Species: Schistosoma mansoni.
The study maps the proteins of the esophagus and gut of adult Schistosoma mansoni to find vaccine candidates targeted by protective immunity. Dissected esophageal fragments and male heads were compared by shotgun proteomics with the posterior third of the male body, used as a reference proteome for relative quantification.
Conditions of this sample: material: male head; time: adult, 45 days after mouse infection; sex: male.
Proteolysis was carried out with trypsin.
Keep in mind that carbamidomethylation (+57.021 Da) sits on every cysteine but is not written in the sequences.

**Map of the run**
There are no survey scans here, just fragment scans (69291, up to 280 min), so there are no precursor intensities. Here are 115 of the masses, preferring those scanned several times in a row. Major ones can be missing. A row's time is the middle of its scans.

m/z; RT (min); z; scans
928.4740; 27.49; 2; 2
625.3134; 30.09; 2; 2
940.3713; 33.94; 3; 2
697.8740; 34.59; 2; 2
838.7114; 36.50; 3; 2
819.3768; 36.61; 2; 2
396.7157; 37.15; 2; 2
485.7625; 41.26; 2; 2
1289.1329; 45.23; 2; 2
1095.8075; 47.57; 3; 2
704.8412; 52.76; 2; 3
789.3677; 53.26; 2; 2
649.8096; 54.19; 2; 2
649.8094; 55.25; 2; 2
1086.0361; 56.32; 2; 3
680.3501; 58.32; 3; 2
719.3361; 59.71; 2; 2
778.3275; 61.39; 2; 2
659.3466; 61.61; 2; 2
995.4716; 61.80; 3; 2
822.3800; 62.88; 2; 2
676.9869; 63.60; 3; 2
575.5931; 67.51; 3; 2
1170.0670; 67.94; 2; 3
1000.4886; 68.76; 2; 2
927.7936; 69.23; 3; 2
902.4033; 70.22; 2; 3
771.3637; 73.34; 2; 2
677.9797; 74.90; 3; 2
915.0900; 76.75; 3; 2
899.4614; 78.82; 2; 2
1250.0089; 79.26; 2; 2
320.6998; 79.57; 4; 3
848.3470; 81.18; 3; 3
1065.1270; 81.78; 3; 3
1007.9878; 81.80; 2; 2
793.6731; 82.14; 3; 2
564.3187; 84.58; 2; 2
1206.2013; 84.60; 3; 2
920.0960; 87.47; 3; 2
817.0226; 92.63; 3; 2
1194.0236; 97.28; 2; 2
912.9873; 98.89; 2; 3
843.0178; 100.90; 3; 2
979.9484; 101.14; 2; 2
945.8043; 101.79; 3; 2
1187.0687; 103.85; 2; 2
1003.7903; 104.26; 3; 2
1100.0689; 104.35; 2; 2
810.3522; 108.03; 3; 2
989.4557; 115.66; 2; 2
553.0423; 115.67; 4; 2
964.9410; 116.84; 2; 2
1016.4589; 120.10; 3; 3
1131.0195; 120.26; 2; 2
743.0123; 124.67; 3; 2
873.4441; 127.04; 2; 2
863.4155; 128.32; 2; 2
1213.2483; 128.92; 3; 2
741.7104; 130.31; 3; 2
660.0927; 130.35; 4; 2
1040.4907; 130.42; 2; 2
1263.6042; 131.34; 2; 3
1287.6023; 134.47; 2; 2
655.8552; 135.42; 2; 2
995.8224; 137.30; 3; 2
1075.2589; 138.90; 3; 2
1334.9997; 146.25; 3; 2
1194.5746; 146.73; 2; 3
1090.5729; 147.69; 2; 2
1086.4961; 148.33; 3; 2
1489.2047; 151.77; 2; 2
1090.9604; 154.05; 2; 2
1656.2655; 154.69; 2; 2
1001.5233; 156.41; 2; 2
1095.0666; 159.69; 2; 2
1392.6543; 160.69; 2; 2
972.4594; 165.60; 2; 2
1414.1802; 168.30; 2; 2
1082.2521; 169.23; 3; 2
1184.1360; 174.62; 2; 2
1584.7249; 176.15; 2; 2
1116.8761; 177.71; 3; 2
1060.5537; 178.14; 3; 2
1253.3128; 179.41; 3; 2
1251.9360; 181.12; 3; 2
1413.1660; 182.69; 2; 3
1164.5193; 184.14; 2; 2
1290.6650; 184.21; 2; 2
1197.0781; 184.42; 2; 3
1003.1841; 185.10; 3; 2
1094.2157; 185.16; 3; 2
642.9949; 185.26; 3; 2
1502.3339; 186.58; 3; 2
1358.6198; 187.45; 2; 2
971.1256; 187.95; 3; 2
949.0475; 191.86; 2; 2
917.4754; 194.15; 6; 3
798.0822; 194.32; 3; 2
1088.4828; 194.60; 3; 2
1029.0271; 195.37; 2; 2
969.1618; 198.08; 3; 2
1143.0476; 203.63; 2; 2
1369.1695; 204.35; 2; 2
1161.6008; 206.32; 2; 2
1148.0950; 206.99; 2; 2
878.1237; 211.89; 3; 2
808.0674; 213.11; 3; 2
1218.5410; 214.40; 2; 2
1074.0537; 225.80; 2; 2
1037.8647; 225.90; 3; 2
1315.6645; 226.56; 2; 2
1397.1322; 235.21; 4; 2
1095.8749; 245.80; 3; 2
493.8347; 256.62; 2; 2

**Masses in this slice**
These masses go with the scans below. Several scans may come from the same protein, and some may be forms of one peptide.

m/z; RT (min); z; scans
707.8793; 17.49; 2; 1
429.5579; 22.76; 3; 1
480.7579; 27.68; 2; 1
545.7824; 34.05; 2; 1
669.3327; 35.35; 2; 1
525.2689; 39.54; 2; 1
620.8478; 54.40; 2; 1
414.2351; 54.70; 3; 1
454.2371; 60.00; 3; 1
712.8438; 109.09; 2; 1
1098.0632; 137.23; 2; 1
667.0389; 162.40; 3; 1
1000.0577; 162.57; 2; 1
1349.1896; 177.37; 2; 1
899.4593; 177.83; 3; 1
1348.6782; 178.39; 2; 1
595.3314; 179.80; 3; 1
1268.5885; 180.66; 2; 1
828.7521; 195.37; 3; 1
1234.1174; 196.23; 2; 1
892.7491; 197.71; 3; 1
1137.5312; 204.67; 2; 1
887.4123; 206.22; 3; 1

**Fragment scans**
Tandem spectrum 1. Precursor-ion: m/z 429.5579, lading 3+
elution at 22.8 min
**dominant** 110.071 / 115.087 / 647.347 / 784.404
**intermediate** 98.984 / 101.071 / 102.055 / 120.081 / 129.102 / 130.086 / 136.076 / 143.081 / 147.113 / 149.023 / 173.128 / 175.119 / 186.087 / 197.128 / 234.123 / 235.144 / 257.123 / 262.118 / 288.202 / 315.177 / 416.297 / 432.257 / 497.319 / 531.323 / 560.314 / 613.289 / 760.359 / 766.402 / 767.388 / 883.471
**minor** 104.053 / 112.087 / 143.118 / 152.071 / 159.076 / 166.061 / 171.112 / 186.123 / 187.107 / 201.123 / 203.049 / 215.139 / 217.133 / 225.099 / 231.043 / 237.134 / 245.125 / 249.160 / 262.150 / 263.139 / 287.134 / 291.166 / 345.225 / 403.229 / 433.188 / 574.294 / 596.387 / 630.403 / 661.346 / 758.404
Best match: AANFVHSQAVSR - 99%
From: Vacuolar proton pump subunit B (G4LWA8)
Annotated peaks: 175.119 (y1), 262.150 (y2), 432.257 (y4), 560.314 (y5), 647.347 (y6), 784.404 (y7), 883.471 (y8), 143.081 (b2), 257.123 (b3), 245.125 (y2-NH3), 766.402 (y7-H2O), 115.087 (a2), 143.118 (AV-CO internal), 171.112 (AV internal), 186.087 (AN internal), 187.107 (VS internal), 225.099 (HS internal), 234.123 (NF-CO internal), 237.134 (VH internal), 262.118 (NF internal), 287.134 (SQA internal), 101.071 (imm Q), 110.071 (imm H), 112.087 (imm R-NH3), 120.081 (imm F)

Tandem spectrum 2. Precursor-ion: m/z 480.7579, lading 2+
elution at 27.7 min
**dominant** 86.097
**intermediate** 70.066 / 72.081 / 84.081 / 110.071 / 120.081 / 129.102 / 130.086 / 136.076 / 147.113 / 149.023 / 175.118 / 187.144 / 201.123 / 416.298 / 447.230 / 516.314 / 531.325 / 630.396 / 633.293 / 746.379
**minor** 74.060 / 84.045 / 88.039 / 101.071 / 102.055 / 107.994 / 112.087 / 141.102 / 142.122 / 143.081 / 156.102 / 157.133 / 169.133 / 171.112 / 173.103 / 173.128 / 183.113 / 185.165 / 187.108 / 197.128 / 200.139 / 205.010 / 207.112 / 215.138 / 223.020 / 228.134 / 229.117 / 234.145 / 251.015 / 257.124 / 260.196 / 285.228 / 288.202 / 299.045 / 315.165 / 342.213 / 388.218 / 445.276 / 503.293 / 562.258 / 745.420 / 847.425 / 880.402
Best match: LTLADGSQR - 99%
From: Vacuolar proton pump subunit B (G4LWA8)
Annotated peaks: 175.118 (y1), 447.230 (y4), 562.258 (y5), 633.293 (y6), 746.379 (y7), 847.425 (y8), 215.138 (b2), 197.128 (b2-H2O), 187.144 (a2), 74.060 (imm T), 84.045 (imm Q-NH3), 86.097 (imm L/I), 88.039 (imm D), 101.071 (imm Q), 112.087 (imm R-NH3)

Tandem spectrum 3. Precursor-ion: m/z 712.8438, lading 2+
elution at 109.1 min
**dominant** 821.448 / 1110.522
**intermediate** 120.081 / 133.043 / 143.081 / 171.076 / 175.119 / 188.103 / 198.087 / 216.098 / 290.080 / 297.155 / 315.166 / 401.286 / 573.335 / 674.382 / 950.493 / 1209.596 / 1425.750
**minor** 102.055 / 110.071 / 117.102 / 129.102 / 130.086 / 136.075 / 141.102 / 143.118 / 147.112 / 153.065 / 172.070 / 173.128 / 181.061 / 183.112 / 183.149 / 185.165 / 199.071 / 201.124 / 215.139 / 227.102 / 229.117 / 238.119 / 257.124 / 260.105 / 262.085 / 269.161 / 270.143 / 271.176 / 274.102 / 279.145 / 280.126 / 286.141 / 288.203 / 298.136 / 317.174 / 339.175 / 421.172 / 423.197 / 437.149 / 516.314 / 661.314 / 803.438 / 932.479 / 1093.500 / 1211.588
Best match: NTVCEFTGDILR - 99%
From: Vacuolar proton pump subunit B (G4LWA8)
Annotated peaks: 175.119 (y1), 288.203 (y2), 401.286 (y3), 516.314 (y4), 573.335 (y5), 674.382 (y6), 821.448 (y7), 950.493 (y8), 1110.522 (y9), 1209.596 (y10), 216.098 (b2), 315.166 (b3), 271.176 (y2-NH3), 803.438 (y7-H2O), 932.479 (y8-H2O), 1093.500 (y9-NH3), 198.087 (b2-H2O), 199.071 (b2-NH3), 297.155 (b3-H2O), 298.136 (b3-NH3), 188.103 (a2), 173.128 (TV-CO internal), 183.112 (TV-H2O internal), 201.124 (TV internal), 229.117 (DI internal), 260.105 (VC internal), 262.085 (CE-CO internal), 274.102 (TGD internal), 286.141 (GDI internal), 290.080 (CE internal), 421.172 (FTGD internal), 437.149 (CEF internal), 102.055 (imm E), 120.081 (imm F), 133.043 (imm C(cam))

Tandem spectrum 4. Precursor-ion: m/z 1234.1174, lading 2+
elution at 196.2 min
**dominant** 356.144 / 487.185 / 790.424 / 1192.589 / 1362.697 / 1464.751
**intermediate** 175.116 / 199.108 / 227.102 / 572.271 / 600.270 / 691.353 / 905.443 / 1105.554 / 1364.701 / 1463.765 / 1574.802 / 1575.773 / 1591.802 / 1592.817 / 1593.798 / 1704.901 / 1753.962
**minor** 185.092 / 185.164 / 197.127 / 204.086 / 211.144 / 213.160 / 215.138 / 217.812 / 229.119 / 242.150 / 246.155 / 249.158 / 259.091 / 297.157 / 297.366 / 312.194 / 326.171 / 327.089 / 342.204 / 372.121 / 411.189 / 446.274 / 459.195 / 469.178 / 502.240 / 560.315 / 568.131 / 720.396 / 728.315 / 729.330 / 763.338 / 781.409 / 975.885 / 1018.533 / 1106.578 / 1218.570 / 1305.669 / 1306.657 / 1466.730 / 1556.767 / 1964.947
Best match: IYPEEMIQTGISSIDVMNSIAR - 99%
From: Vacuolar proton pump subunit B (G4LWA8)
Annotated peaks: 175.116 (y1), 246.155 (y2), 446.274 (y4), 560.315 (y5), 691.353 (y6), 790.424 (y7), 905.443 (y8), 1018.533 (y9), 1105.554 (y10), 1192.589 (y11), 1305.669 (y12), 1362.697 (y13), 1463.765 (y14), 1591.802 (y15), 1704.901 (y16), 1964.947 (y18), 763.338 (b6), 1574.802 (y15-NH3), 249.158 (a2), 199.108 (PE-CO internal), 227.102 (PE internal), 229.119 (ID internal), 242.150 (IQ internal), 259.091 (EE internal), 356.144 (PEE internal), 487.185 (PEEM internal), 600.270 (PEEMI internal), 1592.817 (y15 isotope)

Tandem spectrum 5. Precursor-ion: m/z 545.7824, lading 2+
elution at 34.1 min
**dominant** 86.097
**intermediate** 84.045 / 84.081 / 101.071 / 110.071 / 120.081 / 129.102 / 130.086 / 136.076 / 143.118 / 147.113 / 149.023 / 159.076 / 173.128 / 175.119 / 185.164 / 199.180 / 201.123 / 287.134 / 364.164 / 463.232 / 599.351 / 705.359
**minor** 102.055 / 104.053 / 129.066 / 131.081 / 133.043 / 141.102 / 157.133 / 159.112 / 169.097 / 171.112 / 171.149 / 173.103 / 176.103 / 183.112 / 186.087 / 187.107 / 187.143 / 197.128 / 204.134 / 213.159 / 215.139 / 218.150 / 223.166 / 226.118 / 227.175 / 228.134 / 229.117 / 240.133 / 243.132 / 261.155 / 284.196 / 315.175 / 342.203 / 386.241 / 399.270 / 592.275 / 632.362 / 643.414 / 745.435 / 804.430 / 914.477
Best match: TGQVLEVCGK - 99%
From: Vacuolar proton pump subunit B (G4LWA8)
Annotated peaks: 147.113 (y1), 204.134 (y2), 364.164 (y3), 463.232 (y4), 592.275 (y5), 705.359 (y6), 804.430 (y7), 159.076 (b2), 287.134 (b3), 129.102 (y1-H2O), 130.086 (y1-NH3), 187.107 (y2-NH3), 914.477 (y8-H2O), 131.081 (a2), 342.203 (VLE internal), 84.045 (imm E-H2O), 84.081 (imm K-NH3), 86.097 (imm L/I), 101.071 (imm Q), 102.055 (imm E), 133.043 (imm C(cam))

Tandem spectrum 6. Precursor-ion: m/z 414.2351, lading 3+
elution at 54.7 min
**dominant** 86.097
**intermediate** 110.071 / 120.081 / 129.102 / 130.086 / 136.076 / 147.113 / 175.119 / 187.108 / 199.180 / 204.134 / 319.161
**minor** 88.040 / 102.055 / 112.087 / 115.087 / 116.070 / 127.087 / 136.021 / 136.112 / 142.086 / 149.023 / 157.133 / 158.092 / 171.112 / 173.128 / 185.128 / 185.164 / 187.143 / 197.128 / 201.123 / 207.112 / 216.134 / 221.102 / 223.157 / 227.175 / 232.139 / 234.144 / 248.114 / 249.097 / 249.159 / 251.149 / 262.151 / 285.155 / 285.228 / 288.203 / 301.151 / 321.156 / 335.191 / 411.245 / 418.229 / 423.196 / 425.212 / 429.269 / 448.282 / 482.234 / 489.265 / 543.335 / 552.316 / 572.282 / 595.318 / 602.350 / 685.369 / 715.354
Best match: DVQHLTVLTSK - 90%
From: Neuroendocrine convertase 2 (A0A3Q0KI37)
Annotated peaks: 147.113 (y1), 234.144 (y2), 335.191 (y3), 448.282 (y4), 129.102 (y1-H2O), 130.086 (y1-NH3), 216.134 (y2-H2O), 88.040 (a1), 187.108 (a2), 86.097 (imm L/I), 110.071 (imm H)

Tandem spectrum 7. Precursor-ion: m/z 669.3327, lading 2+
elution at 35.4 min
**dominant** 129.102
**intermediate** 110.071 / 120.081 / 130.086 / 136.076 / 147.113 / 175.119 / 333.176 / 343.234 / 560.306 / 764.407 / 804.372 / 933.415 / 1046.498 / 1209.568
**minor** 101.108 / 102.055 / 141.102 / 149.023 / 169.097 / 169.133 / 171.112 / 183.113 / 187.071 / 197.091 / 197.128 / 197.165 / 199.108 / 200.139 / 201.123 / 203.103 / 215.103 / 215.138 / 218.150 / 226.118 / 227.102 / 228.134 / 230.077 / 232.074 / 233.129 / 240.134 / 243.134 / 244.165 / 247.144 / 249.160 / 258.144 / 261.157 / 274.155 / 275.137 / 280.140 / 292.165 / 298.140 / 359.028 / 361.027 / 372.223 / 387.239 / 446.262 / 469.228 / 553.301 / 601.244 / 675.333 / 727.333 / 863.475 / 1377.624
Best match: KYLEEDNLGEK - 99%
From: Secreted protein (A0A5K4F3N2)
Annotated peaks: 147.113 (y1), 333.176 (y3), 446.262 (y4), 560.306 (y5), 675.333 (y6), 804.372 (y7), 933.415 (y8), 1046.498 (y9), 1209.568 (y10), 292.165 (b2), 129.102 (y1-H2O), 130.086 (y1-NH3), 258.144 (y2-H2O), 274.155 (b2-H2O), 275.137 (b2-NH3), 387.239 (b3-H2O), 101.108 (a1), 102.055 (imm E), 136.076 (imm Y)

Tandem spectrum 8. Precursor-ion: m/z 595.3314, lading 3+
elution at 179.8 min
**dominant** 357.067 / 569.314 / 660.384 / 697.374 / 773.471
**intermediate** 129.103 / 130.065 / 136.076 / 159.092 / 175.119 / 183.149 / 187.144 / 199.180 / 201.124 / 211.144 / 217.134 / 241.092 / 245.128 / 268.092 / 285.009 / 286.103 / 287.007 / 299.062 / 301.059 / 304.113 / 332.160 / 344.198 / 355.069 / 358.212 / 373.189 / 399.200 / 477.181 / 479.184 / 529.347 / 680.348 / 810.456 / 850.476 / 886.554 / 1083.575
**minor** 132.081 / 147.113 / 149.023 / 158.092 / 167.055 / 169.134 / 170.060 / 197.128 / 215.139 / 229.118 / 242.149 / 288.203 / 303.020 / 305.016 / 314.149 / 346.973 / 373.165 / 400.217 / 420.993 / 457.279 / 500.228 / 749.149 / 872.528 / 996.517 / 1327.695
Best match: LPFVPFSWIQGLSHR - 90%
From: Calcium load-activated calcium channel (A0A3Q0KV56)
Annotated peaks: 175.119 (y1), 569.314 (y5), 697.374 (y6), 810.456 (y7), 1083.575 (y9), 1327.695 (y11), 211.144 (b2), 358.212 (b3), 457.279 (b4), 158.092 (y1-NH3), 680.348 (y6-NH3), 183.149 (a2), 314.149 (PFS-H2O internal), 332.160 (PFS internal), 344.198 (PFV internal), 159.092 (imm W)

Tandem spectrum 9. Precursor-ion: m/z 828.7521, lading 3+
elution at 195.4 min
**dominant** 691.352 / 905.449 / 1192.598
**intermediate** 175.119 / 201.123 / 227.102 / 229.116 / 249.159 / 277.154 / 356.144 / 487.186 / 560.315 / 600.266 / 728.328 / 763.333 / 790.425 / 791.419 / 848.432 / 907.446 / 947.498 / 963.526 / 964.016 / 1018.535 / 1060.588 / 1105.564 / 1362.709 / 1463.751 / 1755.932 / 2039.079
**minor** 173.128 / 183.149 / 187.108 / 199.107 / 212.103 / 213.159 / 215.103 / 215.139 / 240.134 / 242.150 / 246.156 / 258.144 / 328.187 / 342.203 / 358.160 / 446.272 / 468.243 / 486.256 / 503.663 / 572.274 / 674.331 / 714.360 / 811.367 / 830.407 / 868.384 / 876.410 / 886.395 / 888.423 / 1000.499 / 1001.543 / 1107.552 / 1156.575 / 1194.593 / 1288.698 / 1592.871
Best match: IYPEEM[Oxidation]IQTGISSIDVMNSIAR as its M+1 isotope - 85%
From: Vacuolar proton pump subunit B (G4LWA8)
Annotated peaks: 175.119 (y1), 246.156 (y2), 446.272 (y4), 560.315 (y5), 691.352 (y6), 790.425 (y7), 905.449 (y8), 1018.535 (y9), 1105.564 (y10), 1192.598 (y11), 1362.709 (y13), 1463.751 (y14), 277.154 (b2), 674.331 (y6-NH3), 888.423 (y8-NH3), 249.159 (a2), 173.128 (IS-CO internal), 187.108 (DV-CO internal), 199.107 (PE-CO internal), 201.123 (IS internal), 215.103 (DV internal), 227.102 (PE internal), 229.116 (ID internal), 240.134 (GIS-H2O internal), 242.150 (IQ internal), 258.144 (GIS internal), 328.187 (IDV internal), 356.144 (PEE internal)

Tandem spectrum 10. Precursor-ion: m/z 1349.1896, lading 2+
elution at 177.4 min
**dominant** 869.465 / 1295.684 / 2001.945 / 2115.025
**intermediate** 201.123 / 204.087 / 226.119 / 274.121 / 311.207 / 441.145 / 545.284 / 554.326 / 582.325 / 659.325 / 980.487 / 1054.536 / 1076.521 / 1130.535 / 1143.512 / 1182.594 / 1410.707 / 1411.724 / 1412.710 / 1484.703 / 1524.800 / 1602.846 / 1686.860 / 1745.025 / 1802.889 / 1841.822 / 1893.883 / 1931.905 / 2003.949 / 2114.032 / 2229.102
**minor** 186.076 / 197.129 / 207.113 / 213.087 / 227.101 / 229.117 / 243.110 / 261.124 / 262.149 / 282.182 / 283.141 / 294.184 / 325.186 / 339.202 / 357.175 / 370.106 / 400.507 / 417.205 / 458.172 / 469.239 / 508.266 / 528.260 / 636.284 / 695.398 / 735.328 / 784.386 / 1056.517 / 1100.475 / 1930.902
Best match: DKGPAILAEDYLDIQGQPINPWSR as its M+1 isotope - 99%
From: Vacuolar proton pump subunit B (G4LWA8)
Annotated peaks: 262.149 (y2), 545.284 (y4), 659.325 (y5), 869.465 (y7), 1054.536 (y9), 1182.594 (y10), 1295.684 (y11), 1410.707 (y12), 1686.860 (y14), 1930.902 (y16), 2001.945 (y17), 2115.025 (y18), 469.239 (b5), 582.325 (b6), 695.398 (b7), 528.260 (y4-NH3), 980.487 (y8-NH3), 226.119 (b2-H2O), 227.101 (b2-NH3), 283.141 (b3-H2O), 554.326 (a6), 201.123 (LD-CO internal), 229.117 (LD internal), 282.182 (PAI internal), 325.186 (PIN internal), 339.202 (QPI internal), 357.175 (DIQ internal), 1931.905 (y16 isotope)

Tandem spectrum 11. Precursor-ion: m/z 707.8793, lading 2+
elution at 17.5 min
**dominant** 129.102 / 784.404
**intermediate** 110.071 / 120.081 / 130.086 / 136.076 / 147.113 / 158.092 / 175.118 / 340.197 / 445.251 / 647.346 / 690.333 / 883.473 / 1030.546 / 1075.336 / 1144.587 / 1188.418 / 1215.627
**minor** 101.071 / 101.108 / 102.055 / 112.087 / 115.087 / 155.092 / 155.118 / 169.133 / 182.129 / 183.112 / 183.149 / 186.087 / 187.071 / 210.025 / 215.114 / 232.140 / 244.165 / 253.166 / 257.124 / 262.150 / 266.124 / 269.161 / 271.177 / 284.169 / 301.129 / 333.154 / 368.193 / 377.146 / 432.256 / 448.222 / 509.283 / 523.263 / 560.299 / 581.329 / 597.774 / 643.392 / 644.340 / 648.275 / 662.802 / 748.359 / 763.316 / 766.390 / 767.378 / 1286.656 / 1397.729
Compared with scan 1, the neutral mass is about 128.09 Da heavier. Recurring here: scan 1's y1, y2, y4, y6, y7 and y8. Shifted by that mass: that scan's b2 to 271.177 (b3 here).
Best match: KAANFVHSQAVSR - 99%
From: Vacuolar proton pump subunit B (G4LWA8)
Annotated peaks: 175.118 (y1), 262.150 (y2), 432.256 (y4), 647.346 (y6), 784.404 (y7), 883.473 (y8), 1030.546 (y9), 1144.587 (y10), 1215.627 (y11), 1286.656 (y12), 271.177 (b3), 158.092 (y1-NH3), 766.390 (y7-H2O), 767.378 (y7-NH3), 182.129 (b2-H2O), 183.112 (b2-NH3), 253.166 (b3-H2O), 368.193 (b4-NH3), 101.108 (a1), 186.087 (AN internal), 257.124 (AAN internal), 333.154 (ANF internal), 101.071 (imm Q), 110.071 (imm H), 112.087 (imm R-NH3), 120.081 (imm F)

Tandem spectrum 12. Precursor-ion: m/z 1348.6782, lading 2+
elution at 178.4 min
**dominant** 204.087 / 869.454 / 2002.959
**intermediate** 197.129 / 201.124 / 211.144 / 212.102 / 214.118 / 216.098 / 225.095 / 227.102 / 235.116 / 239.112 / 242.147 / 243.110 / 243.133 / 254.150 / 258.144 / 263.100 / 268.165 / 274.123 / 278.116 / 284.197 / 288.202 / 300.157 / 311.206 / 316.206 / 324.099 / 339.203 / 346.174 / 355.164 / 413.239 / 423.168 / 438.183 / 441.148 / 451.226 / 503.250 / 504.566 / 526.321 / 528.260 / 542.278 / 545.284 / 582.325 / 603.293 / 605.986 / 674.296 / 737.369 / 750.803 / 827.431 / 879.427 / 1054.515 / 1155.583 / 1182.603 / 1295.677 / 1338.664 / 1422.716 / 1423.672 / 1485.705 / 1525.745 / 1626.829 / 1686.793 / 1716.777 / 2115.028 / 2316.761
Best match: DKGPAILAEDYLDIQGQPINPWSR - 60%
From: Vacuolar proton pump subunit B (G4LWA8), if the peptide is right
Annotated peaks: 545.284 (y4), 869.454 (y7), 1182.603 (y10), 1295.677 (y11), 2115.028 (y18), 582.325 (b6), 528.260 (y4-NH3), 227.102 (b2-NH3), 451.226 (b5-H2O), 1155.583 (b11-H2O), 339.203 (QPI internal)

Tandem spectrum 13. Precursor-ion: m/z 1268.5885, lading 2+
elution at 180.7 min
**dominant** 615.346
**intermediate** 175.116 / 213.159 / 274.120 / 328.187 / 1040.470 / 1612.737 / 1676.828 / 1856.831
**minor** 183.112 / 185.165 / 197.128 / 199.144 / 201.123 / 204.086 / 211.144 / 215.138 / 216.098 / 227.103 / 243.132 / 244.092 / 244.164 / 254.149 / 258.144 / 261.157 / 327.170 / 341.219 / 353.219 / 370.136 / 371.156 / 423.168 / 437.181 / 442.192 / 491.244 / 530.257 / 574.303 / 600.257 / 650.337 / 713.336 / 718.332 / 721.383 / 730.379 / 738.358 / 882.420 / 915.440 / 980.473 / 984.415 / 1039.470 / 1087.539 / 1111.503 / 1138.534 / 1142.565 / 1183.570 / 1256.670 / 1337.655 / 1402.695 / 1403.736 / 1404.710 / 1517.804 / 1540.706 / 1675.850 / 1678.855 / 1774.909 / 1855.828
Best match: ENGSMENVCLFLNLANDPTIER - 90%
From: Vacuolar proton pump subunit B (G4LWA8)
Annotated peaks: 175.116 (y1), 615.346 (y5), 730.379 (y6), 915.440 (y8), 1142.565 (y10), 1675.850 (y14), 1774.909 (y15), 244.092 (b2), 713.336 (y6-NH3), 1138.534 (y20-NH3(2+)), 370.136 (b4-H2O), 216.098 (a2), 341.219 (LNL internal)

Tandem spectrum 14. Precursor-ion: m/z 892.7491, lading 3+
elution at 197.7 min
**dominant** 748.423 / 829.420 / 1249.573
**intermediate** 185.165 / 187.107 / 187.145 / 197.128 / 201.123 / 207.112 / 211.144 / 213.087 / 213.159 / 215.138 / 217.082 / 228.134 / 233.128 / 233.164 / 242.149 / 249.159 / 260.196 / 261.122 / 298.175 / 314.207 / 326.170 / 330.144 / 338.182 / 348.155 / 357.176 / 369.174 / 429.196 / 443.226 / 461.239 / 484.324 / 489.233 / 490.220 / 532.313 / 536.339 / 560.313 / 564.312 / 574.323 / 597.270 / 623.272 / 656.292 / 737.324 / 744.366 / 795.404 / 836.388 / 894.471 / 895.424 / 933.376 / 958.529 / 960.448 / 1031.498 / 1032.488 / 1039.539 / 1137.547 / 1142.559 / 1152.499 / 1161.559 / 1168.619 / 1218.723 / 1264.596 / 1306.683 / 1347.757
Best match: SVTDSDVDNFAIVFAAMGVNM[Oxidation]ETAR - 90%
From: Vacuolar proton pump subunit B (G4LWA8)
Annotated peaks: 623.272 (y5), 737.324 (y6), 836.388 (y7), 1137.547 (y21(2+)), 187.107 (b2), 490.220 (b5), 933.376 (b9), 960.448 (y9-CH4SO)

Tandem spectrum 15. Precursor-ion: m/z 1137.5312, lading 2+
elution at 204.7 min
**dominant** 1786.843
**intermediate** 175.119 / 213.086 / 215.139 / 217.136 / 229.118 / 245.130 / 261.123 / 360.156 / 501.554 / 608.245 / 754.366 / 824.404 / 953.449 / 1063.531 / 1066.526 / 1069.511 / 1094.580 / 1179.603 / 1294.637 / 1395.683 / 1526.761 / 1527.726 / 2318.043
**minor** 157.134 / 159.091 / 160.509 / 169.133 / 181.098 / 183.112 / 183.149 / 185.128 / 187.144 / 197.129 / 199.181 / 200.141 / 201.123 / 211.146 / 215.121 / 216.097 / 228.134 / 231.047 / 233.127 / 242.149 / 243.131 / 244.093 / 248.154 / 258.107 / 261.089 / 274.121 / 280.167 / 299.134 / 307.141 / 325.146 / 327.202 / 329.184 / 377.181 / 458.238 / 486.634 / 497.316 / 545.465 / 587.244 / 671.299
Best match: MLDQPYMTDLIEAAAMAYAR - 99%
From: Neuroendocrine convertase 2 (A0A3Q0KI37)
Annotated peaks: 175.119 (y1), 824.404 (y8), 953.449 (y9), 1066.526 (y10), 1179.603 (y11), 1294.637 (y12), 1395.683 (y13), 1786.843 (y16), 245.130 (b2), 360.156 (b3), 217.136 (a2), 201.123 (LD-CO internal), 215.139 (IE-CO internal), 216.097 (DQ-CO internal), 229.118 (LD internal), 233.127 (PY-CO internal), 243.131 (IE internal), 244.093 (DQ internal), 261.123 (PY internal), 274.121 (AAM internal)

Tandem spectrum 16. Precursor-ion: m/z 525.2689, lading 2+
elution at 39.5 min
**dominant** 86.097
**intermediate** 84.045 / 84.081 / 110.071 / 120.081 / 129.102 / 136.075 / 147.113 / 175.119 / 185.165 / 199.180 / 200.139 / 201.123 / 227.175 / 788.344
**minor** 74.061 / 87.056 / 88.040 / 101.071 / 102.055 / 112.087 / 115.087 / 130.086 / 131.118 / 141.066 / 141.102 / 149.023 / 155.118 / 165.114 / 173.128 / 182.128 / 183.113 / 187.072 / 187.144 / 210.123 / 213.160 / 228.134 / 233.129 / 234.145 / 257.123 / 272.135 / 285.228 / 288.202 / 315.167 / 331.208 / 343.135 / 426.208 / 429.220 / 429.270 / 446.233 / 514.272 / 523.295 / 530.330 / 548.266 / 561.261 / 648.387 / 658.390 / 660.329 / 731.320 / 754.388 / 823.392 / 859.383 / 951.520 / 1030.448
Best match: NQNELYIR - 35%
From: SH3_10 domain-containing protein (A0A3Q0KKS5), if the peptide is right
Annotated peaks: 175.119 (y1), 288.202 (y2), 87.056 (a1), 84.045 (imm E-H2O), 86.097 (imm L/I), 101.071 (imm Q), 102.055 (imm E), 112.087 (imm R-NH3), 136.075 (imm Y)

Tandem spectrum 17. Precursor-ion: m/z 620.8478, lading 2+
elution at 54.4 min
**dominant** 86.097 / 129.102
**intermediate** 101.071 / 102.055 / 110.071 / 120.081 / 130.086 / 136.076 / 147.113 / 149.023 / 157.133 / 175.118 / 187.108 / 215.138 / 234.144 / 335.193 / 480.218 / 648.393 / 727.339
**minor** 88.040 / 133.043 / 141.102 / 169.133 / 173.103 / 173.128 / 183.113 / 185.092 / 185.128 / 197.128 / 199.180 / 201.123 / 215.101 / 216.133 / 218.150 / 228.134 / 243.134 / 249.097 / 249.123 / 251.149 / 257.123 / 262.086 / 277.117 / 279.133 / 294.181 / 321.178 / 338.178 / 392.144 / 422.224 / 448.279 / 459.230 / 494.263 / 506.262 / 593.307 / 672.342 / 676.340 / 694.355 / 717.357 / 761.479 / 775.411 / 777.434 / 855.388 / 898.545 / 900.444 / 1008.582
The same neutral mass as scan 6, at another charge and at about the same time. Shared peaks include that scan's y1, y2, y3 and y4.
Best match: DVQHLTVLTSK - 99%
From: Neuroendocrine convertase 2 (A0A3Q0KI37)
Annotated peaks: 147.113 (y1), 234.144 (y2), 335.193 (y3), 448.279 (y4), 648.393 (y6), 761.479 (y7), 898.545 (y8), 215.101 (b2), 480.218 (b4), 593.307 (b5), 694.355 (b6), 129.102 (y1-H2O), 130.086 (y1-NH3), 216.133 (y2-H2O), 1008.582 (y9-H2O), 676.340 (b6-H2O), 775.411 (b7-H2O), 88.040 (a1), 187.108 (a2), 173.128 (TV-CO internal), 183.113 (TV-H2O internal), 197.128 (LT-H2O internal), 201.123 (TV internal), 215.138 (LT internal), 228.134 (VQ internal), 251.149 (HL internal), 86.097 (imm L/I), 101.071 (imm Q), 110.071 (imm H)

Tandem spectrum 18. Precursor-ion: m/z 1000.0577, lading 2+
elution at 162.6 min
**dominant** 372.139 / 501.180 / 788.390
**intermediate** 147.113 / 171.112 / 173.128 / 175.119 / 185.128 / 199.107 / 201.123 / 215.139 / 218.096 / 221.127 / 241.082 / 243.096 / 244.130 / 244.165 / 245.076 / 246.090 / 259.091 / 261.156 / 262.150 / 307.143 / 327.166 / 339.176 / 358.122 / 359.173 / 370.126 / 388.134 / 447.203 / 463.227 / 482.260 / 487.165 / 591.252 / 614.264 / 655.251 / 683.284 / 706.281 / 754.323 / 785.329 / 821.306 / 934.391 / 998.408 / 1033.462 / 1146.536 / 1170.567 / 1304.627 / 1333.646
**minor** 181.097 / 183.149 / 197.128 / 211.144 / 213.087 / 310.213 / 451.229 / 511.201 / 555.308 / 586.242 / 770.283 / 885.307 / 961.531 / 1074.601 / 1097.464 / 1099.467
Best match: TVSGVN[Deamidated]GPLVILDDVKFPK - 55%
From: Vacuolar proton pump subunit B (G4LWA8), if the peptide is right
Annotated peaks: 147.113 (y1), 244.165 (y2), 961.531 (y8), 201.123 (b2), 327.166 (b4-H2O), 173.128 (a2)

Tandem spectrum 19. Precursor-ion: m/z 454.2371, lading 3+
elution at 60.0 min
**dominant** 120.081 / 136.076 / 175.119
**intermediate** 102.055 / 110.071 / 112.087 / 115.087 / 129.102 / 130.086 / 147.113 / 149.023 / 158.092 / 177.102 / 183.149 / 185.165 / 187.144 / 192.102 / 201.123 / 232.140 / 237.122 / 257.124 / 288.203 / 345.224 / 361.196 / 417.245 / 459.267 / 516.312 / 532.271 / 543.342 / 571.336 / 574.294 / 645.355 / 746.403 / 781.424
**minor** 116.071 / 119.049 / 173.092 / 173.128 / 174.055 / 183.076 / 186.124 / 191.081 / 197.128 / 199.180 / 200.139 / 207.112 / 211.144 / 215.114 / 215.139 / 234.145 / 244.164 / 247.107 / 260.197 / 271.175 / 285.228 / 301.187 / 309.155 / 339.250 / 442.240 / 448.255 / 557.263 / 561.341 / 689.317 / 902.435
Best match: GFRPLTDDNLGR - 99%
From: Neuroendocrine convertase 2 (A0A3Q0KI37)
Annotated peaks: 175.119 (y1), 232.140 (y2), 345.224 (y3), 459.267 (y4), 574.294 (y5), 689.317 (y6), 361.196 (b3), 571.336 (b5), 902.435 (b8), 158.092 (y1-NH3), 215.114 (y2-NH3), 442.240 (y4-NH3), 557.263 (y5-NH3), 177.102 (a2), 543.342 (a5), 112.087 (imm R-NH3), 120.081 (imm F)

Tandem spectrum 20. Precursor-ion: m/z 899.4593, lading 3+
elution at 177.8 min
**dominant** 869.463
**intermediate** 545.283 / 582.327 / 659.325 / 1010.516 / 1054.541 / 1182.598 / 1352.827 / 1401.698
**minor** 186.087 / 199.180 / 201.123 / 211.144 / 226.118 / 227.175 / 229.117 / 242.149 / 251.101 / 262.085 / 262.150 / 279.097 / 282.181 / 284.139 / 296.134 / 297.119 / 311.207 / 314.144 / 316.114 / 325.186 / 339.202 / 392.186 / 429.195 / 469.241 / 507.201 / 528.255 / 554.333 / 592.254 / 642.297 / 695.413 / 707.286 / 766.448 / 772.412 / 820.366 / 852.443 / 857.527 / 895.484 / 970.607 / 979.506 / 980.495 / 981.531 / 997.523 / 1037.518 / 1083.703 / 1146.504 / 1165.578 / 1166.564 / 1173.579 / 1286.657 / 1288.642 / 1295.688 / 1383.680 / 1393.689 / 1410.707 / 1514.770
Best match: DKGPAILAEDYLDIQGQPINPWSR - 99%
From: Vacuolar proton pump subunit B (G4LWA8)
Annotated peaks: 262.150 (y2), 545.283 (y4), 659.325 (y5), 772.412 (y6), 869.463 (y7), 997.523 (y8), 1054.541 (y9), 1182.598 (y10), 1295.688 (y11), 1410.707 (y12), 469.241 (b5), 582.327 (b6), 695.413 (b7), 766.448 (b8), 895.484 (b9), 1010.516 (b10), 1173.579 (b11), 1286.657 (b12), 1401.698 (b13), 1514.770 (b14), 528.255 (y4-NH3), 642.297 (y5-NH3), 852.443 (y7-NH3), 979.506 (y8-H2O), 980.495 (y8-NH3), 1037.518 (y9-NH3), 1165.578 (y10-NH3), 1393.689 (y12-NH3), 226.118 (b2-H2O), 339.202 (b7-H2O(2+)), 1383.680 (b13-H2O), 554.333 (a6), 186.087 (QG internal), 199.180 (IL-CO internal), 201.123 (LD-CO internal), 211.144 (PI internal), 227.175 (IL internal), 229.117 (LD internal), 242.149 (IQ internal), 251.101 (DY-CO internal), 279.097 (DY internal), 282.181 (PAI internal), 284.139 (PW internal), 314.144 (QGQ internal), 316.114 (AED internal), 325.186 (PIN internal), 429.195 (LAED internal)

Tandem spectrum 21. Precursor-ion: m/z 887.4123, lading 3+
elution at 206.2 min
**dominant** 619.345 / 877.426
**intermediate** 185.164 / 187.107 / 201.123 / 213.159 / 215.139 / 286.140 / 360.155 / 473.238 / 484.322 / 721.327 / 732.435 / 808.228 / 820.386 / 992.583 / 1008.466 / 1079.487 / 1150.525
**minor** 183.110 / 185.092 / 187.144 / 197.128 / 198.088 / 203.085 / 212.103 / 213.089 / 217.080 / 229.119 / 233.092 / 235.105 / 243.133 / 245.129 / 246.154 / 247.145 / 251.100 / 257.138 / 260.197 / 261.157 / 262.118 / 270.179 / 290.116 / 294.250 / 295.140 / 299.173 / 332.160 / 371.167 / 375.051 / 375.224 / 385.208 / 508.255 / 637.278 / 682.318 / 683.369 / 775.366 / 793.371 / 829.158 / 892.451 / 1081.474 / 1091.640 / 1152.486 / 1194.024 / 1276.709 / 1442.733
Against scan 14, this peptide measures about 16.01 Da lighter. The peaks in common include scan 14's b2. Shifted by that mass: scan 14's y6 to 721.327, y7 to 820.386.
Best match: SVTDSDVDNFAIVFAAMGVNMETAR - 90%
From: Vacuolar proton pump subunit B (G4LWA8)
Annotated peaks: 246.154 (y2), 721.327 (y6), 820.386 (y7), 877.426 (y8), 1008.466 (y9), 1079.487 (y10), 1150.525 (y11), 187.107 (b2), 295.140 (y5-H2O(2+))
Likely interfering peptide: VIGDLGQVLFLPFDLK/2 at m/z 887.51, with 213.159 (b2), 260.197 (y2), 270.179 (b3), 375.224 (y3), 385.208 (b4), 619.345 (y5), 683.369 (b7), 992.583 (y8), 1091.640 (y9)

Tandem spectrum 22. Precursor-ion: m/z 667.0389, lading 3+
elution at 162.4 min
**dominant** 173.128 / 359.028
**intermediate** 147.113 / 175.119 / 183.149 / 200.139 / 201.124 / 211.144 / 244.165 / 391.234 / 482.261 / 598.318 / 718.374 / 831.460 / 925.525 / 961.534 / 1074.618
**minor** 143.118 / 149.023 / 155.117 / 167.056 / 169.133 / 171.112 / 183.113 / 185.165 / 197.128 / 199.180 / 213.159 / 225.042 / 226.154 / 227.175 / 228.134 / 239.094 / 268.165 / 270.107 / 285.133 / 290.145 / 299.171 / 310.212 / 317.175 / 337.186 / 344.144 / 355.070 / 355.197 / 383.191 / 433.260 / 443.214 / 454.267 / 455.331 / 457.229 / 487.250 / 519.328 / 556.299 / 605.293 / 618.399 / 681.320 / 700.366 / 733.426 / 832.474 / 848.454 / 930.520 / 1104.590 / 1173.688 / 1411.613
Best match: TVSGVN[Deamidated]GPLVILDDVKFPK - 90%
From: Vacuolar proton pump subunit B (G4LWA8)
Annotated peaks: 147.113 (y1), 244.165 (y2), 391.234 (y3), 519.328 (y4), 618.399 (y5), 733.426 (y6), 848.454 (y7), 961.534 (y8), 1074.618 (y9), 1173.688 (y10), 201.124 (b2), 226.154 (y2-H2O), 183.113 (b2-H2O), 173.128 (a2), 183.149 (PL-CO internal), 185.165 (LV-CO internal), 199.180 (IL-CO internal), 211.144 (PL internal), 213.159 (LV internal), 227.175 (IL internal), 268.165 (GPL internal), 270.107 (N[Deamidated]GP internal), 310.212 (PLV internal), 344.144 (LDD internal), 383.191 (N[Deamidated]GPL internal), 443.214 (LDDV internal), 457.229 (ILDD internal)

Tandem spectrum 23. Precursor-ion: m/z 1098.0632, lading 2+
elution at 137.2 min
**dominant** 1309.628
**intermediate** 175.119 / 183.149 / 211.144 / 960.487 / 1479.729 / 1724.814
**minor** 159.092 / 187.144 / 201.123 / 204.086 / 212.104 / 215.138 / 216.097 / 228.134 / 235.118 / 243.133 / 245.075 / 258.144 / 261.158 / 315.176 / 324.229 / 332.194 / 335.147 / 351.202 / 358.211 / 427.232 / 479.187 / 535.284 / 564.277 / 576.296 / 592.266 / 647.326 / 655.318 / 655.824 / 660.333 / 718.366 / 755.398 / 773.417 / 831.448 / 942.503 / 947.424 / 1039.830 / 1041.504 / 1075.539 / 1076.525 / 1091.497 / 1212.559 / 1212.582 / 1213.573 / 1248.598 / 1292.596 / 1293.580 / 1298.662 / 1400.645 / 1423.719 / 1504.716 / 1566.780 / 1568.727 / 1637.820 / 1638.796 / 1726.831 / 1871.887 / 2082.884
Best match: IPIFSASGLPHDEIAAQICR - 99%
From: Vacuolar proton pump subunit B (G4LWA8)
Annotated peaks: 175.119 (y1), 335.147 (y2), 576.296 (y4), 647.326 (y5), 718.366 (y6), 831.448 (y7), 960.487 (y8), 1075.539 (y9), 1212.582 (y10), 1309.628 (y11), 655.318 (y11(2+)), 1479.729 (y13), 1566.780 (y14), 1637.820 (y15), 1724.814 (y16), 1871.887 (y17), 211.144 (b2), 324.229 (b3), 773.417 (b8), 1292.596 (y11-NH3), 755.398 (b8-H2O), 183.149 (a2), 215.138 (EI-CO internal), 216.097 (ASG internal), 235.118 (PH internal), 243.133 (EI internal), 245.075 (DE internal), 258.144 (SGL internal), 261.158 (IF internal), 358.211 (PIF internal), 479.187 (PHDE internal)

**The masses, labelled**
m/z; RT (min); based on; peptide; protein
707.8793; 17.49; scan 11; KAANFVHSQAVSR; Vacuolar proton pump subunit B (G4LWA8)
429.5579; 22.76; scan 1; AANFVHSQAVSR; Vacuolar proton pump subunit B (G4LWA8)
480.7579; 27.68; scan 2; LTLADGSQR; Vacuolar proton pump subunit B (G4LWA8)
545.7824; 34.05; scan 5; TGQVLEVCGK; Vacuolar proton pump subunit B (G4LWA8)
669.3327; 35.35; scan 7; KYLEEDNLGEK; Secreted protein (A0A5K4F3N2)
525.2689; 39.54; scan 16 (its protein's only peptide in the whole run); NQNELYIR (only a guess); SH3_10 domain-containing protein (A0A3Q0KKS5), if the peptide is right (rests on one peptide)
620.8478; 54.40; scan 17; DVQHLTVLTSK; Neuroendocrine convertase 2 (A0A3Q0KI37)
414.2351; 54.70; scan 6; DVQHLTVLTSK; Neuroendocrine convertase 2 (A0A3Q0KI37)
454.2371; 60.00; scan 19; GFRPLTDDNLGR; Neuroendocrine convertase 2 (A0A3Q0KI37)
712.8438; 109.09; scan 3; NTVCEFTGDILR; Vacuolar proton pump subunit B (G4LWA8)
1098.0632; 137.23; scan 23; IPIFSASGLPHDEIAAQICR; Vacuolar proton pump subunit B (G4LWA8)
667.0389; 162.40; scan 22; TVSGVN[Deamidated]GPLVILDDVKFPK; Vacuolar proton pump subunit B (G4LWA8)
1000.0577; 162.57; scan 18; TVSGVN[Deamidated]GPLVILDDVKFPK (uncertain); Vacuolar proton pump subunit B (G4LWA8), if the peptide is right
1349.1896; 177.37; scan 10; DKGPAILAEDYLDIQGQPINPWSR as its M+1 isotope; Vacuolar proton pump subunit B (G4LWA8)
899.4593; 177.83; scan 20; DKGPAILAEDYLDIQGQPINPWSR; Vacuolar proton pump subunit B (G4LWA8)
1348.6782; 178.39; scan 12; DKGPAILAEDYLDIQGQPINPWSR (uncertain); Vacuolar proton pump subunit B (G4LWA8), if the peptide is right
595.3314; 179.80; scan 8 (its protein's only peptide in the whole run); LPFVPFSWIQGLSHR; Calcium load-activated calcium channel (A0A3Q0KV56) (rests on one peptide)
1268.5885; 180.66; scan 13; ENGSMENVCLFLNLANDPTIER; Vacuolar proton pump subunit B (G4LWA8)
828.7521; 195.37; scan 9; IYPEEM[Oxidation]IQTGISSIDVMNSIAR as its M+1 isotope; Vacuolar proton pump subunit B (G4LWA8)
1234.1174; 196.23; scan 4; IYPEEMIQTGISSIDVMNSIAR; Vacuolar proton pump subunit B (G4LWA8)
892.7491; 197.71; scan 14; SVTDSDVDNFAIVFAAMGVNM[Oxidation]ETAR; Vacuolar proton pump subunit B (G4LWA8)
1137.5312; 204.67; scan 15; MLDQPYMTDLIEAAAMAYAR; Neuroendocrine convertase 2 (A0A3Q0KI37)
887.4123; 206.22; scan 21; SVTDSDVDNFAIVFAAMGVNMETAR; Vacuolar proton pump subunit B (G4LWA8)

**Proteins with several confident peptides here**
- Scans 1, 2, 3, 4, 5, 9, 10, 11, 13, 14, 20, 21, 22 and 23: 11 peptides of Vacuolar proton pump subunit B (G4LWA8). These scans cover residues 4-16, 28-46, 53-71, 88-99, 119-164, 168-187, 198-222 and 230-251 of its 486 residues. Scans 12 and 18 may belong here too.
- Scans 6, 15, 17 and 19: 3 peptides of Neuroendocrine convertase 2 (A0A3Q0KI37). These scans cover residues 110-121, 262-281 and 431-441 of its 656 residues.